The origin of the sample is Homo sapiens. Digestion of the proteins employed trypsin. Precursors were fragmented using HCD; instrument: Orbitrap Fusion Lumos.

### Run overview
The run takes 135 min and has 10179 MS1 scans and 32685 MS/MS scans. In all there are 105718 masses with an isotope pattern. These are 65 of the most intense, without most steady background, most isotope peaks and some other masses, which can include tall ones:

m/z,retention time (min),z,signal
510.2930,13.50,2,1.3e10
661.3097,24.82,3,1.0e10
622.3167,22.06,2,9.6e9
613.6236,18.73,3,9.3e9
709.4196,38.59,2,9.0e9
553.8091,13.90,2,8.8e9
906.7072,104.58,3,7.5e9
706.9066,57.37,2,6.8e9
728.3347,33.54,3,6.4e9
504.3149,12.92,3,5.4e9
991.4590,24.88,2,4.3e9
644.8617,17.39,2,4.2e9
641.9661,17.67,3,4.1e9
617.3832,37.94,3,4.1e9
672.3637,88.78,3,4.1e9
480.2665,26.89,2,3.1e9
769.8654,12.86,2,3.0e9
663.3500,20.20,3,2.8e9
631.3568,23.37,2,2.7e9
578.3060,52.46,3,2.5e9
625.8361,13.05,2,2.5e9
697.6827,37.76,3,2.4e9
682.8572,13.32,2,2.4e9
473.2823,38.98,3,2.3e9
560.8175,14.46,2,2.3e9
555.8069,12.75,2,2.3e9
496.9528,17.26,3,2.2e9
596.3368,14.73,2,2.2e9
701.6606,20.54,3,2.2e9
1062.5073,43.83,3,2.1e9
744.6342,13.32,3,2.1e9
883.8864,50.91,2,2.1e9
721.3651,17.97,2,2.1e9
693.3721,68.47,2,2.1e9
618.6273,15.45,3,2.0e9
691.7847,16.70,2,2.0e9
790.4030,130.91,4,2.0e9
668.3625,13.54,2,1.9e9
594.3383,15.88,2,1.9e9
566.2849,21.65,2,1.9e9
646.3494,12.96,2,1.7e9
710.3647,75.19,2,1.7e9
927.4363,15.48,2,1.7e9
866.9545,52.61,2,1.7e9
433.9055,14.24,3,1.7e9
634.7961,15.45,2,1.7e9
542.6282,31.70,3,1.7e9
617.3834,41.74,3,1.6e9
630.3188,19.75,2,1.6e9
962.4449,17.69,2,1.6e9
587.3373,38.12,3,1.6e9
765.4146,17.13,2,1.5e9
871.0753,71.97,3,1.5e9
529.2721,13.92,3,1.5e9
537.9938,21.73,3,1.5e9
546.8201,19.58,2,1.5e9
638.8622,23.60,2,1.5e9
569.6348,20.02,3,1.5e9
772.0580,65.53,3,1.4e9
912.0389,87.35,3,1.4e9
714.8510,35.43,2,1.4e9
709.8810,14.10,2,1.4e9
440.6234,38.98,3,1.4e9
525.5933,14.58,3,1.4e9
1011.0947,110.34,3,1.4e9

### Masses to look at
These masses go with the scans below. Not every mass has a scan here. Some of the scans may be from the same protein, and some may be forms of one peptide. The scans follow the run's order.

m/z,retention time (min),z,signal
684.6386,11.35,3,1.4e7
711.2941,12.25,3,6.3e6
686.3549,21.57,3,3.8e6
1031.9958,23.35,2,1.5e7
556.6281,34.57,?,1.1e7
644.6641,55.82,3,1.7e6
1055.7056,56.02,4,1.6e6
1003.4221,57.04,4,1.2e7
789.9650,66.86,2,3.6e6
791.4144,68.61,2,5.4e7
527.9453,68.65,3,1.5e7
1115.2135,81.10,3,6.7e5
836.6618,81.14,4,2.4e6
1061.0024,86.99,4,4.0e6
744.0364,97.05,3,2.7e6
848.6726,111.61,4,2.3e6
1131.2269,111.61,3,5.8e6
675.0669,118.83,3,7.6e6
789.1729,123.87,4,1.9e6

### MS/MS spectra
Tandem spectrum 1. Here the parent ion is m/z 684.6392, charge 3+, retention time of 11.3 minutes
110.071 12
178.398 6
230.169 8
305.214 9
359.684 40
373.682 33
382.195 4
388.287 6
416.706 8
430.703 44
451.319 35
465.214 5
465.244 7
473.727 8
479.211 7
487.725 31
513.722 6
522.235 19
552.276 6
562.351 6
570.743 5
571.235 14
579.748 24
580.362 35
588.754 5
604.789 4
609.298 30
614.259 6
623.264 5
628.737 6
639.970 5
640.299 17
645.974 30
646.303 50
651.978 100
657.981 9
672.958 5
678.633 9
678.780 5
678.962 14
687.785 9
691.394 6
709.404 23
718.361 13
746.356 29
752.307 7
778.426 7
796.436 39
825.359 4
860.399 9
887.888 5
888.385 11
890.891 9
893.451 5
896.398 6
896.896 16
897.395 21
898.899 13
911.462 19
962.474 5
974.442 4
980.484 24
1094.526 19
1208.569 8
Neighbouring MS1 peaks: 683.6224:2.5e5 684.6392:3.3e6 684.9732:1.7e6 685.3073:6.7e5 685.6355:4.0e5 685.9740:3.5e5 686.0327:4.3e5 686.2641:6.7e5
Best candidate: [TMTpro]-C[Carbamidomethyl]SGHNNS[Phospho]DSEEK[TMTpro]
Certainty: 0.99
Fragment assignments:
* 110.071 = H immonium
* 305.214 = tag ion
* 373.682 = b4^2
* 430.703 = b5^2
* 451.319 = y1
* 465.244 = b1
* 479.211 = b6-NH3^2
* 487.725 = b6^2
* 522.235 = b7-H3PO4^2
* 552.276 = b2
* 562.351 = y2-H2O
* 579.748 = b8-H3PO4^2
* 580.362 = y2
* 604.789 = y8-H3PO4^2
* 609.298 = b3
* 623.264 = b9-H3PO4^2
* 628.737 = b8^2
* 651.978 = parent-H3PO4^3
* 678.633 = parent-H2O^3
* 678.962 = parent-NH3^3
* 687.785 = b10-H3PO4^2
* 691.394 = y3-H2O
* 709.404 = y3
* 718.361 = a4
* 746.356 = b4
* 752.307 = b11-H3PO4^2
* 778.426 = y4-H2O
* 796.436 = y4
* 860.399 = b5
* 893.451 = y5-H2O
* 911.462 = y5
* 974.442 = b6
* 980.484 = y6-H3PO4
* 1094.526 = y7-H3PO4
* 1208.569 = y8-H3PO4

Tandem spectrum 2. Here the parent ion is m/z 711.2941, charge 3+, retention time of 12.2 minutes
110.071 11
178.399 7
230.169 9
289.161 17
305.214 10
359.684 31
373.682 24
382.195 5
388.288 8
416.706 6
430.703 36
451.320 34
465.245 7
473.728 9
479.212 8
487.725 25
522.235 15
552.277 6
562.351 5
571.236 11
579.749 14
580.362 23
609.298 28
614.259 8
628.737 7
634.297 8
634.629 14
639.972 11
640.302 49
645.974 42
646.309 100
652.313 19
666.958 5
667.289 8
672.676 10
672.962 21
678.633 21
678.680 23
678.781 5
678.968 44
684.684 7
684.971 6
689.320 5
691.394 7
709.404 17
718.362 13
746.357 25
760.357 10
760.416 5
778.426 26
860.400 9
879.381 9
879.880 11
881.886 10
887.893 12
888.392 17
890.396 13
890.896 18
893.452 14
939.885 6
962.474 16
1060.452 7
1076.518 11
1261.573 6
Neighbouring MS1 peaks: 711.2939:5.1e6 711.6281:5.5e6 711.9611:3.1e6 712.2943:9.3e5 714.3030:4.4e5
Compared with scan 1, the neutral mass is about 79.96 Da heavier. Recurring here: scan 1's b4^2, b5, b5^2, b6^2, b8^2, y1, y2 and y3.
Best candidate: [TMTpro]-C[Carbamidomethyl]SGHNNS[Phospho]DS[Phospho]EEK[TMTpro]
Certainty: 0.99
Fragment assignments:
* 110.071 = H immonium
* 305.214 = tag ion
* 373.682 = b4^2
* 430.703 = b5^2
* 451.320 = y1
* 465.245 = b1
* 479.212 = b6-NH3^2
* 487.725 = b6^2
* 522.235 = b7-H3PO4^2
* 552.277 = b2
* 562.351 = y2-H2O
* 579.749 = b8-H3PO4^2
* 580.362 = y2
* 609.298 = b3
* 628.737 = b8^2
* 678.633 = parent-H3PO4^3
* 678.968 = parent-H3PO4^3 isotope
* 691.394 = y3-H2O
* 709.404 = y3
* 718.362 = a4
* 746.357 = b4
* 778.426 = y4-H3PO4
* 860.400 = b5
* 893.452 = y5-H3PO4
* 1060.452 = y6-H3PO4

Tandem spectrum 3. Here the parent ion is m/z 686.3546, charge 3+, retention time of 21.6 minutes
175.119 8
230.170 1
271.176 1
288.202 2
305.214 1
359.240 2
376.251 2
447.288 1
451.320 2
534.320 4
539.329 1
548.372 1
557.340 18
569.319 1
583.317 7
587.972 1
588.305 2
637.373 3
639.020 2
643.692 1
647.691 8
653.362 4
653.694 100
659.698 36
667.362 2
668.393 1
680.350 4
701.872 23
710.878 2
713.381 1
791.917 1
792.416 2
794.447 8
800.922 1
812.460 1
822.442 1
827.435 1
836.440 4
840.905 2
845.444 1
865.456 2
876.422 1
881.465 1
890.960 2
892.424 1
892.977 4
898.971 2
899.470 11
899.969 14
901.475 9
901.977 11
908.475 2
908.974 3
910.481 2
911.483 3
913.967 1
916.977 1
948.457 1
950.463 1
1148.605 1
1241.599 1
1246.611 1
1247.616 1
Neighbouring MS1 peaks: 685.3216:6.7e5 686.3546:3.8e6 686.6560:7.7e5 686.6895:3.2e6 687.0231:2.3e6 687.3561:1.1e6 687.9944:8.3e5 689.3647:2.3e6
Best candidate: [TMTpro]-AASPYSQRPAS[Phospho]PTAIR
Certainty: 0.99
Fragment assignments:
* 175.119 = y1
* 271.176 = y2-NH3
* 288.202 = y2
* 305.214 = tag ion
* 359.240 = y3
* 376.251 = b1
* 447.288 = b2
* 534.320 = b3
* 539.329 = y5-H2O
* 557.340 = y5
* 583.317 = b8^2
* 653.694 = parent-H3PO4^3
* 667.362 = b10^2
* 680.350 = parent-H2O^3
* 701.872 = b11-H3PO4^2
* 713.381 = y13-H3PO4^2
* 792.416 = y15-H3PO4^2
* 800.922 = b13-H3PO4^2
* 836.440 = b14-H3PO4^2
* 840.905 = b13-H2O^2
* 876.422 = b14-H2O^2
* 881.465 = b6
* 892.424 = y8
* 892.977 = b15-H3PO4^2
* 1148.605 = b8-NH3

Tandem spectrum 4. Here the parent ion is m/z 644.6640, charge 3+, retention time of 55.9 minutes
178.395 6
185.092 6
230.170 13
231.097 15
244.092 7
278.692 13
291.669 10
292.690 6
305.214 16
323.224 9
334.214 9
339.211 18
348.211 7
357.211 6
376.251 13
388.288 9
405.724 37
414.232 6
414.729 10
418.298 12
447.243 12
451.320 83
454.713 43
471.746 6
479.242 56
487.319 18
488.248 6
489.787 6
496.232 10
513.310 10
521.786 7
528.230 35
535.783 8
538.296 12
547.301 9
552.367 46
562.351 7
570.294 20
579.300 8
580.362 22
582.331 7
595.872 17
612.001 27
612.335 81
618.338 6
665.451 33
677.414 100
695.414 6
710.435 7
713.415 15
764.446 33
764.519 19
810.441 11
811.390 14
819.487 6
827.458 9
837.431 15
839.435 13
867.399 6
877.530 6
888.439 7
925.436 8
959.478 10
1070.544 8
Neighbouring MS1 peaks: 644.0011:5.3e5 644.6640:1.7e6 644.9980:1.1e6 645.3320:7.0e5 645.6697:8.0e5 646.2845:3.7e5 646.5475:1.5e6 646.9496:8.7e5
Best candidate: [TMTpro]-AHS[Phospho]LDM[Oxidation]LSPEK[TMTpro]
Certainty: 0.99
Fragment assignments:
* 185.092 = internal-SP
* 291.669 = b3-H3PO4^2
* 305.214 = tag ion
* 339.211 = y3^2
* 348.211 = b4-H3PO4^2
* 376.251 = b1
* 405.724 = b5-H3PO4^2
* 451.320 = y1
* 454.713 = b5^2
* 479.242 = b6-H3PO4^2
* 513.310 = b2
* 528.230 = b6^2
* 535.783 = b7-H3PO4^2
* 562.351 = y2-H2O
* 570.294 = y7^2
* 579.300 = b8-H3PO4^2
* 580.362 = y2
* 582.331 = b3-H3PO4
* 612.001 = parent-H3PO4^3
* 677.414 = y3
* 695.414 = b4-H3PO4
* 764.446 = y4
* 810.441 = b5-H3PO4
* 877.530 = y5

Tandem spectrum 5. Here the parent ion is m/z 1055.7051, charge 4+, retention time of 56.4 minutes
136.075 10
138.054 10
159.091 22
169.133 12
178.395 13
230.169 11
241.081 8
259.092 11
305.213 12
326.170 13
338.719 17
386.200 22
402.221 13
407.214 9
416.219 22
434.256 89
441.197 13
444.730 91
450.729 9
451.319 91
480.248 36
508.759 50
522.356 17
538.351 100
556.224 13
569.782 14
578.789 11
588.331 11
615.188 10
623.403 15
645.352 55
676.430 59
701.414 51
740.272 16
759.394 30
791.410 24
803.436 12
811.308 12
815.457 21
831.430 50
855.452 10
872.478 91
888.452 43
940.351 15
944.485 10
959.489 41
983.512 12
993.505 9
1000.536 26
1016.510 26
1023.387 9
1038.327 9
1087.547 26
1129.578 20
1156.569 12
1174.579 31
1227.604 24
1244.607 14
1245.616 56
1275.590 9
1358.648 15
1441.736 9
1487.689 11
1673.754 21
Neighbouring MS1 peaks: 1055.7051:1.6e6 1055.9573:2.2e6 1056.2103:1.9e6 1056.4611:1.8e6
Best candidate: [TMTpro]-EPGGWGAGASAPVEDDS[Phospho]DAETYGEENDEQGNYSK[TMTpro]
Certainty: 0.75
Close rivals: [TMTpro]-EPGGWGAGASAPVEDDSDAET[Phospho]YGEENDEQGNYSK[TMTpro] (prob. 0.25)
Localization is not certain.
Fragment assignments (top candidate):
* 136.075 = Y immonium
* 159.091 = W immonium
* 241.081 = internal-EE-H2O
* 259.092 = internal-EE
* 305.213 = tag ion
* 326.170 = internal-PVE
* 434.256 = b1
* 441.197 = internal-PVED
* 451.319 = y1
* 538.351 = y2
* 556.224 = internal-PVEDD
* 588.331 = b3
* 645.352 = b4
* 701.414 = y3
* 803.436 = a5
* 815.457 = y4
* 831.430 = b5
* 855.452 = y5-NH3
* 872.478 = y5
* 888.452 = b6
* 959.489 = b7
* 983.512 = y6-NH3
* 1000.536 = y6
* 1016.510 = b8
* 1087.547 = b9
* 1129.578 = y7
* 1156.569 = b10-H2O
* 1174.579 = b10
* 1227.604 = b11-H2O
* 1244.607 = y8
* 1245.616 = b11
* 1358.648 = y9
* 1441.736 = b13
* 1487.689 = y10
* 1673.754 = y12

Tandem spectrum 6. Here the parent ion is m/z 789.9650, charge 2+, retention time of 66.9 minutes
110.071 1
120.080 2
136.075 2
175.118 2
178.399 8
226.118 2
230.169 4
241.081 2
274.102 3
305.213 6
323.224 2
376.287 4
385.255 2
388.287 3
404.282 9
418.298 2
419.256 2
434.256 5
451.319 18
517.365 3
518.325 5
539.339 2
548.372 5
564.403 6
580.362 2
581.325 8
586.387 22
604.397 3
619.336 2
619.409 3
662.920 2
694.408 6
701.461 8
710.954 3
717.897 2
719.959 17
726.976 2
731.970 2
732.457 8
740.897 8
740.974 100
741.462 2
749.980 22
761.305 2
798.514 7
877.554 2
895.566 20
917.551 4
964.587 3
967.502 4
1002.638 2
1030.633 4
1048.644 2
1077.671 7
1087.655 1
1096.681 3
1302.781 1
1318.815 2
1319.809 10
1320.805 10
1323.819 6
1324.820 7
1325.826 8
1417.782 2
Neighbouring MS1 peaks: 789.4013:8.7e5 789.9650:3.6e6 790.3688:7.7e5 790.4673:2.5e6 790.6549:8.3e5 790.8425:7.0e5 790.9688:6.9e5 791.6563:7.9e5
Best candidate: [TMTpro]-VLS[Phospho]PPHIK[TMTpro]
Certainty: 0.99
Fragment assignments:
* 110.071 = H immonium
* 305.213 = tag ion
* 376.287 = a1
* 404.282 = b1
* 451.319 = y1
* 517.365 = b2
* 539.339 = y7-H3PO4^2
* 564.403 = y2
* 586.387 = b3-H3PO4
* 701.461 = y3
* 740.974 = parent-H3PO4^2
* 798.514 = y4
* 895.566 = y5
* 917.551 = b6-H3PO4
* 964.587 = y6-H3PO4
* 1030.633 = b7-H3PO4
* 1077.671 = y7-H3PO4

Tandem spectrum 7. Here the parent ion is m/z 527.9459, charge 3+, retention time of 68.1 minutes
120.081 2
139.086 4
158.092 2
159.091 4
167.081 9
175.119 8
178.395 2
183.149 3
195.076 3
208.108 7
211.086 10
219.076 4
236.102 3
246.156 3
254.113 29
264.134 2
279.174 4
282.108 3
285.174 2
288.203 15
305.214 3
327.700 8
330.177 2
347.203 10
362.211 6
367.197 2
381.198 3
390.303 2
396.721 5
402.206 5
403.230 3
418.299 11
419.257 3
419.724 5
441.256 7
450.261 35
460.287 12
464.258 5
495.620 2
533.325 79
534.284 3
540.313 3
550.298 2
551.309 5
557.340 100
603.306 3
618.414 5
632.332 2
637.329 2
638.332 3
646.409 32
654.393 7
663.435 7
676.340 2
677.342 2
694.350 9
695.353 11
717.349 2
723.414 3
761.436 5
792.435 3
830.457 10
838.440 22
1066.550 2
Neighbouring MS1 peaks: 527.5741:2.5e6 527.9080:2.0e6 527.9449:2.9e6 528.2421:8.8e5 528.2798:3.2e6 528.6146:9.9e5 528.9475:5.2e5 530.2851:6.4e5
Best candidate: [TMTpro]-LDIDS[Phospho]PPITAR
Certainty: 0.99
Fragment assignments:
* 158.092 = y1-NH3
* 175.119 = y1
* 246.156 = y2
* 279.174 = y5^2
* 305.214 = tag ion
* 327.700 = y6^2
* 330.177 = y3-NH3
* 347.203 = y3
* 362.211 = y7-H3PO4^2
* 390.303 = a1
* 418.299 = b1
* 419.724 = y8-H3PO4^2
* 460.287 = y4
* 533.325 = b2
* 540.313 = y5-NH3
* 557.340 = y5
* 618.414 = a3
* 646.409 = b3
* 654.393 = y6
* 723.414 = y7-H3PO4
* 761.436 = b4
* 830.457 = b5-H3PO4
* 838.440 = y8-H3PO4
* 1066.550 = y10-H3PO4

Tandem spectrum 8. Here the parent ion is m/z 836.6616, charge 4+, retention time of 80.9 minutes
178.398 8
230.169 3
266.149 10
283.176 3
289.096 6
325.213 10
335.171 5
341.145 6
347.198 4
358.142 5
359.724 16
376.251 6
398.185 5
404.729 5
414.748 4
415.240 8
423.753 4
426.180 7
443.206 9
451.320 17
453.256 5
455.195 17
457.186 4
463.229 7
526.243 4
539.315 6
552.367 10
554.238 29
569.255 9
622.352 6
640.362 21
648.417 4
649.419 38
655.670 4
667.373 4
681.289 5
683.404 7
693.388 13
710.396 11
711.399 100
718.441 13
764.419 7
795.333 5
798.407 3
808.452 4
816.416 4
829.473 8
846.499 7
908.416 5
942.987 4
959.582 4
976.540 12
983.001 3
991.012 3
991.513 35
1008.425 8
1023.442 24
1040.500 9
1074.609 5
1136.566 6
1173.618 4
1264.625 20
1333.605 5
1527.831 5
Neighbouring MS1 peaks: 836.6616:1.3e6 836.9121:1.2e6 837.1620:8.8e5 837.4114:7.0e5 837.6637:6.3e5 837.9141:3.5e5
Best candidate: [TMTpro]-AYTAPPAC[Carbamidomethyl]QPPMEPENLDLQS[Phospho]PTK[TMTpro]
Certainty: 0.99
Fragment assignments:
* 266.149 = internal-APP
* 289.096 = internal-C[Carbamidomethyl]Q
* 325.213 = y3^2
* 341.145 = internal-PEN
* 358.142 = internal-PME
* 359.724 = y4-H3PO4^2
* 376.251 = b1
* 423.753 = y5-H3PO4^2
* 426.180 = internal-PPAC[Carbamidomethyl]
* 451.320 = y1
* 455.195 = internal-PPME
* 457.186 = internal-PAC[Carbamidomethyl]Q
* 539.315 = b2
* 552.367 = y2
* 554.238 = internal-PPAC[Carbamidomethyl]Q
* 569.255 = internal-PENLD
* 622.352 = b3-H2O
* 640.362 = b3
* 649.419 = y3
* 681.289 = internal-PPMEPE
* 683.404 = a4
* 693.388 = b4-H2O
* 711.399 = b4
* 718.441 = y4-H3PO4
* 764.419 = y11-H3PO4^2
* 798.407 = y4-H2O
* 808.452 = b5
* 816.416 = y4
* 846.499 = y5-H3PO4
* 942.987 = y14-H3PO4^2
* 959.582 = y6-H3PO4
* 976.540 = b7
* 991.513 = y15-H3PO4^2
* 1040.500 = y15^2
* 1074.609 = y7-H3PO4
* 1136.566 = b8
* 1264.625 = b9
* 1527.831 = y11-H3PO4

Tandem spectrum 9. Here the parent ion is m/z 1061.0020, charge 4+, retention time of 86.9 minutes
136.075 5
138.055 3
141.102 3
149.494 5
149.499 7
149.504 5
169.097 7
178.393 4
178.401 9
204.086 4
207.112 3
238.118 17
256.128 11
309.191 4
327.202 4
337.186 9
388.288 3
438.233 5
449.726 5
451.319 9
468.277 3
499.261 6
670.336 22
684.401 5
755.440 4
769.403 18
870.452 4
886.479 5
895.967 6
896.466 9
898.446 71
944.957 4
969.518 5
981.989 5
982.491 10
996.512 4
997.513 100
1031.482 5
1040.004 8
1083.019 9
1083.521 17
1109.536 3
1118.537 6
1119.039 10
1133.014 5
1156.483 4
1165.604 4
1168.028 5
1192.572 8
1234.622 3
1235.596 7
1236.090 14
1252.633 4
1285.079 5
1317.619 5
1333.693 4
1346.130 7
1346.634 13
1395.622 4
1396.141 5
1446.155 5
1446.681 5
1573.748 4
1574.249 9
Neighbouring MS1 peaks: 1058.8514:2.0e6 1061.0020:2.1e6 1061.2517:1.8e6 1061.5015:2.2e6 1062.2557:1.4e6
Best candidate: [TMTpro]-YSDVEVPASVTGYSFASDGDSGTC[Carbamidomethyl]S[Phospho]PLRHSFQK[TMTpro] as its M+1 isotope
Certainty: 0.35
Close rivals: [TMTpro]-YSDVEVPASVTGYSFASDGDSGTC[Carbamidomethyl]SPLRHS[Phospho]FQK[TMTpro] as its M+1 isotope (prob. 0.30); [TMTpro]-YSDVEVPASVTGYSFASDGDS[Phospho]GTC[Carbamidomethyl]SPLRHSFQK[TMTpro] as its M+1 isotope (prob. 0.15); [TMTpro]-YSDVEVPASVTGYSFASDGDSGT[Phospho]C[Carbamidomethyl]SPLRHSFQK[TMTpro] as its M+1 isotope (prob. 0.05)
Localization is not certain.
Fragment assignments (top candidate):
* 136.075 = Y immonium
* 141.102 = internal-PA-CO
* 169.097 = internal-PA
* 238.118 = internal-PAS-H2O
* 256.128 = internal-PAS
* 451.319 = y1
* 468.277 = b1
* 670.336 = b3
* 769.403 = b4
* 870.452 = a5
* 895.967 = y13-H3PO4^2
* 896.466 = y13-H3PO4^2 isotope
* 898.446 = b5
* 944.957 = y13^2
* 969.518 = a6
* 981.989 = y15-H3PO4^2
* 982.491 = y15-H3PO4^2 isotope
* 997.513 = b6
* 1083.019 = y17-H3PO4^2
* 1083.521 = y17-H3PO4^2 isotope
* 1118.537 = y18-H3PO4^2
* 1119.039 = y18-H3PO4^2 isotope
* 1165.604 = b8
* 1234.622 = b9-H2O
* 1235.596 = y20-H3PO4^2
* 1236.090 = y20-H3PO4^2 isotope
* 1252.633 = b9
* 1333.693 = b10-H2O

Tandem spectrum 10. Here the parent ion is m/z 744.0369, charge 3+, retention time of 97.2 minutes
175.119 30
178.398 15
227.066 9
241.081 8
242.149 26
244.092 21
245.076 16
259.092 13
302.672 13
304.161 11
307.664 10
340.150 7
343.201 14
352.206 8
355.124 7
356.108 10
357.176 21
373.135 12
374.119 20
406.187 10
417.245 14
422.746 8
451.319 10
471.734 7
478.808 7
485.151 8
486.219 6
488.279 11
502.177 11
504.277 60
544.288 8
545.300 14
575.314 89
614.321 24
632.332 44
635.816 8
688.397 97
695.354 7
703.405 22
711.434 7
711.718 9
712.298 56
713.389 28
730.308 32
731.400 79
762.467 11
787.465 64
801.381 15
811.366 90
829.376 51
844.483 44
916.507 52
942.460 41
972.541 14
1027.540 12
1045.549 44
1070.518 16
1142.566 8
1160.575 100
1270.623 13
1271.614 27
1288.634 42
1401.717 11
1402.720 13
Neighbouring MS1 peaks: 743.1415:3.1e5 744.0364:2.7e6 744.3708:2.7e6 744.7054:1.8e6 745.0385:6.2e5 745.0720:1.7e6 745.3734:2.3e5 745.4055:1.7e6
Best candidate: [TMTpro]-GGS[Phospho]GSVLQDEEVLASLER
Certainty: 0.99
Fragment assignments:
* 175.119 = y1
* 227.066 = internal-DE-H2O
* 241.081 = internal-EE-H2O
* 242.149 = internal-LQ
* 244.092 = internal-QD
* 245.076 = internal-DE
* 259.092 = internal-EE
* 304.161 = y2
* 355.124 = internal-QDE-H2O
* 356.108 = internal-DEE-H2O
* 357.176 = internal-LQD
* 373.135 = internal-QDE
* 374.119 = internal-DEE
* 417.245 = y3
* 486.219 = internal-LQDE
* 488.279 = b3-H3PO4
* 502.177 = internal-QDEE
* 504.277 = y4
* 545.300 = b4-H3PO4
* 575.314 = y5
* 632.332 = b5-H3PO4
* 635.816 = y11-H2O^2
* 688.397 = y6
* 712.298 = b5-H2O
* 730.308 = b5
* 731.400 = b6-H3PO4
* 787.465 = y7
* 801.381 = a6
* 811.366 = b6-H2O
* 829.376 = b6
* 844.483 = b7-H3PO4
* 916.507 = y8
* 942.460 = b7
* 972.541 = b8-H3PO4
* 1027.540 = y9-H2O
* 1045.549 = y9
* 1070.518 = b8
* 1142.566 = y10-H2O
* 1160.575 = y10
* 1270.623 = y11-H2O
* 1271.614 = y11-NH3
* 1288.634 = y11
* 1401.717 = y12
* 1402.720 = y12 isotope

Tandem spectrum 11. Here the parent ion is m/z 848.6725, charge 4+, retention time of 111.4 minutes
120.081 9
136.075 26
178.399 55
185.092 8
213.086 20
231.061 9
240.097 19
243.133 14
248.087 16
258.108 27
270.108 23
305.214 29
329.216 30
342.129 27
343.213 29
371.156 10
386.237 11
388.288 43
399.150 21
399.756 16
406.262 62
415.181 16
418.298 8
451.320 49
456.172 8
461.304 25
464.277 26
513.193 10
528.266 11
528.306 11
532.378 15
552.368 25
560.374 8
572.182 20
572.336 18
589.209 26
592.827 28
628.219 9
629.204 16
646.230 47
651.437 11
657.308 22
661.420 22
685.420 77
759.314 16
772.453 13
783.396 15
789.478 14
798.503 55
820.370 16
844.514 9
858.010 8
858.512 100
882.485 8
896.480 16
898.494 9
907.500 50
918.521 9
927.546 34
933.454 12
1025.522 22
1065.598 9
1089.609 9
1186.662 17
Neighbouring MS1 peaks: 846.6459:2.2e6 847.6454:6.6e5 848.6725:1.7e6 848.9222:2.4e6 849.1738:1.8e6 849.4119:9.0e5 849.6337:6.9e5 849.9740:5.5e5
Best candidate: [TMTpro]-TPS[Phospho]LLEQEVK[TMTpro]PSTELEYLGPDEND
Certainty: 0.98
Fragment assignments:
* 136.075 = Y immonium
* 185.092 = internal-PS
* 213.086 = internal-PD
* 231.061 = y2-NH3
* 240.097 = internal-EQ-H2O
* 243.133 = internal-LE
* 248.087 = y2
* 258.108 = internal-EQ
* 270.108 = internal-GPD
* 305.214 = tag ion
* 342.129 = internal-PDE
* 399.150 = internal-GPDE
* 406.262 = b1
* 415.181 = internal-PSTE
* 456.172 = internal-PDEN
* 528.266 = internal-PSTEL
* 532.378 = internal-VK[TMTpro]
* 572.182 = y5-NH3
* 572.336 = b3-H3PO4
* 589.209 = y5
* 628.219 = y6-H2O
* 629.204 = y6-NH3
* 646.230 = y6
* 657.308 = internal-PSTELE
* 661.420 = internal-EVK[TMTpro]
* 685.420 = b4-H3PO4
* 759.314 = y7
* 783.396 = b4
* 789.478 = internal-QEVK[TMTpro]
* 798.503 = b5-H3PO4
* 858.512 = b10-H3PO4^2
* 896.480 = b5
* 898.494 = b10-H2O^2
* 907.500 = b10^2
* 927.546 = b6-H3PO4
* 1025.522 = b6
* 1065.598 = b14-H3PO4^2
* 1186.662 = b16-H3PO4^2

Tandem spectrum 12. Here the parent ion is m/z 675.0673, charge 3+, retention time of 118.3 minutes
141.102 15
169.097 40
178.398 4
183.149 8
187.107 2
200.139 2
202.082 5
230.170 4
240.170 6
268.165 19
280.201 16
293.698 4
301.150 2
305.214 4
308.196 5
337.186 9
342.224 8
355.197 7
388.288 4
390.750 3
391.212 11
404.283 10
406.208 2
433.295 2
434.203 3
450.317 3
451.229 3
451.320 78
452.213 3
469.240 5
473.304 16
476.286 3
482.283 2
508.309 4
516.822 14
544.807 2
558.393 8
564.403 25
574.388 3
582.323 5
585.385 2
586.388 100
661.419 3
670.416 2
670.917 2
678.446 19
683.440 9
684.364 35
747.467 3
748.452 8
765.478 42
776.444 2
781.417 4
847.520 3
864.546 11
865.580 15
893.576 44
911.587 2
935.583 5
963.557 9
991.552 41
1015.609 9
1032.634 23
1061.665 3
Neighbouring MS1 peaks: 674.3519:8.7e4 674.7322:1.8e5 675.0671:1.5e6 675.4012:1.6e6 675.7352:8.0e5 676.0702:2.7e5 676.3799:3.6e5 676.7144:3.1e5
Best candidate: [TMTpro]-VS[Phospho]LPPIPAVSNIK[TMTpro]
Certainty: 0.99
Fragment assignments:
* 141.102 = internal-PA-CO
* 169.097 = internal-PA
* 187.107 = internal-VS
* 202.082 = internal-SN
* 268.165 = internal-PAV
* 301.150 = internal-VSN
* 305.214 = tag ion
* 308.196 = internal-LPP
* 355.197 = internal-PAVS
* 404.283 = b1
* 451.320 = y1
* 469.240 = internal-PAVSN
* 473.304 = b2-H3PO4
* 476.286 = internal-PPIPA
* 508.309 = y7-NH3^2
* 516.822 = y7^2
* 564.403 = y2
* 582.323 = internal-PAVSNI
* 586.388 = b3-H3PO4
* 661.419 = y3-NH3
* 670.416 = y10^2
* 670.917 = y10^2 isotope
* 678.446 = y3
* 683.440 = b4-H3PO4
* 684.364 = b3
* 747.467 = y4-H2O
* 748.452 = y4-NH3
* 765.478 = y4
* 781.417 = b4
* 847.520 = y5-NH3
* 864.546 = y5
* 893.576 = b6-H3PO4
* 935.583 = y6
* 963.557 = a6
* 991.552 = b6
* 1015.609 = y7-NH3
* 1032.634 = y7
* 1061.665 = b8-H3PO4

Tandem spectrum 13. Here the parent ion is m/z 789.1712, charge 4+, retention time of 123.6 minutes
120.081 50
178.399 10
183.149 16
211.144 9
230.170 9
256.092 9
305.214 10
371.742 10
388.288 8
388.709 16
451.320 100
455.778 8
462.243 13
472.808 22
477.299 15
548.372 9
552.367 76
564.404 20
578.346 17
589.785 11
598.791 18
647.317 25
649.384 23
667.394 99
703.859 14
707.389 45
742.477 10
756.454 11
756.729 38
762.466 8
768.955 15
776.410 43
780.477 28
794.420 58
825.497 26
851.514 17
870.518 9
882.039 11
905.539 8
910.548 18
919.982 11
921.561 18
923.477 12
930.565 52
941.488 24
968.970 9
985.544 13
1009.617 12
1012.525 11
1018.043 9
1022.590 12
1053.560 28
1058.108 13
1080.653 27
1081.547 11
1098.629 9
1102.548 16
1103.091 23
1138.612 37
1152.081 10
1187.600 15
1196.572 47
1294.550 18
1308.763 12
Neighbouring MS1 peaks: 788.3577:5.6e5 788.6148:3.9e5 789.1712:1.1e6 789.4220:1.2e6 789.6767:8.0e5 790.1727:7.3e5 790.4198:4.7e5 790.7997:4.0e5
Best candidate: [TMTpro]-TATESFAS[Phospho]DPILYRPVAVALDTK[TMTpro]
Certainty: 0.99
Fragment assignments:
* 120.081 = F immonium
* 183.149 = internal-PI-CO
* 211.144 = internal-PI
* 305.214 = tag ion
* 451.320 = y1
* 477.299 = b2
* 552.367 = y2
* 578.346 = b3
* 649.384 = y3-H2O
* 667.394 = y3
* 707.389 = b4
* 762.466 = y4-H2O
* 768.955 = y11^2
* 776.410 = b5-H2O
* 780.477 = y4
* 794.420 = b5
* 825.497 = y12^2
* 851.514 = y5
* 882.039 = y13^2
* 919.982 = b14-H3PO4^2
* 921.561 = y14-H2O^2
* 923.477 = b6-H2O
* 930.565 = y14^2
* 941.488 = b6
* 968.970 = b14^2
* 1012.525 = b7
* 1018.043 = b16-H3PO4^2
* 1022.590 = y16-H3PO4^2
* 1053.560 = b17-H3PO4^2
* 1058.108 = y17-H3PO4^2
* 1081.547 = b8-H3PO4
* 1102.548 = b17^2
* 1103.091 = b18-H3PO4^2
* 1138.612 = b19-H3PO4^2
* 1152.081 = b18^2
* 1187.600 = b19^2
* 1196.572 = b9-H3PO4
* 1294.550 = b9

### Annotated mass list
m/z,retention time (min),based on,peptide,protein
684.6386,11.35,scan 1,[TMTpro]-C[Carbamidomethyl]SGHNNS[Phospho]DSEEK[TMTpro],CIR1
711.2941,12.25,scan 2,[TMTpro]-C[Carbamidomethyl]SGHNNS[Phospho]DS[Phospho]EEK[TMTpro],CIR1
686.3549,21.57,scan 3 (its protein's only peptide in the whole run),[TMTpro]-AASPYSQRPAS[Phospho]PTAIR,PKP4 (rests on one peptide)
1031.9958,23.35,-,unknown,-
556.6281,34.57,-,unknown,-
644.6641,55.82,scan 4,[TMTpro]-AHS[Phospho]LDM[Oxidation]LSPEK[TMTpro],KCNK10
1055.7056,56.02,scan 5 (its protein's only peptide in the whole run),[TMTpro]-EPGGWGAGASAPVEDDS[Phospho]DAETYGEENDEQGNYSK[TMTpro] (site uncertain),AVEN (rests on one peptide)
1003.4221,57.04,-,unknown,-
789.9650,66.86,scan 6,[TMTpro]-VLS[Phospho]PPHIK[TMTpro],UBAP1
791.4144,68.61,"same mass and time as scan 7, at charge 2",[TMTpro]-LDIDS[Phospho]PPITAR,PKM
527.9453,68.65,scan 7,[TMTpro]-LDIDS[Phospho]PPITAR,PKM
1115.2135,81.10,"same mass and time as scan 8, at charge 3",[TMTpro]-AYTAPPAC[Carbamidomethyl]QPPMEPENLDLQS[Phospho]PTK[TMTpro],BCL6
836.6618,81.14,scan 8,[TMTpro]-AYTAPPAC[Carbamidomethyl]QPPMEPENLDLQS[Phospho]PTK[TMTpro],BCL6
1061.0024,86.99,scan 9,[TMTpro]-YSDVEVPASVTGYSFASDGDSGTC[Carbamidomethyl]S[Phospho]PLRHSFQK[TMTpro] as its M+1 isotope (site uncertain),ADD1
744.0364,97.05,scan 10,[TMTpro]-GGS[Phospho]GSVLQDEEVLASLER,UBAP1
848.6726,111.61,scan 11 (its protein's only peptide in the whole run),[TMTpro]-TPS[Phospho]LLEQEVK[TMTpro]PSTELEYLGPDEND,SLC2A4 (rests on one peptide)
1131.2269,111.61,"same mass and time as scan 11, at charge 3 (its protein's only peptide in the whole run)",[TMTpro]-TPS[Phospho]LLEQEVK[TMTpro]PSTELEYLGPDEND,SLC2A4 (rests on one peptide)
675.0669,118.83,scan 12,[TMTpro]-VS[Phospho]LPPIPAVSNIK[TMTpro],UBAP1
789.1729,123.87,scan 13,[TMTpro]-TATESFAS[Phospho]DPILYRPVAVALDTK[TMTpro],PKM

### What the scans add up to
- Scans 6, 10 and 12: 3 peptides of Ubiquitin-associated protein 1 (UBAP1, Q9NZ09). These scans cover residues 144-151, 203-220 and 252-264 of its 502 residues.
- Scans 7 and 13: 2 peptides of Pyruvate kinase PKM (PKM, P14618). These scans cover residues 33-43 and 93-115 of its 531 residues.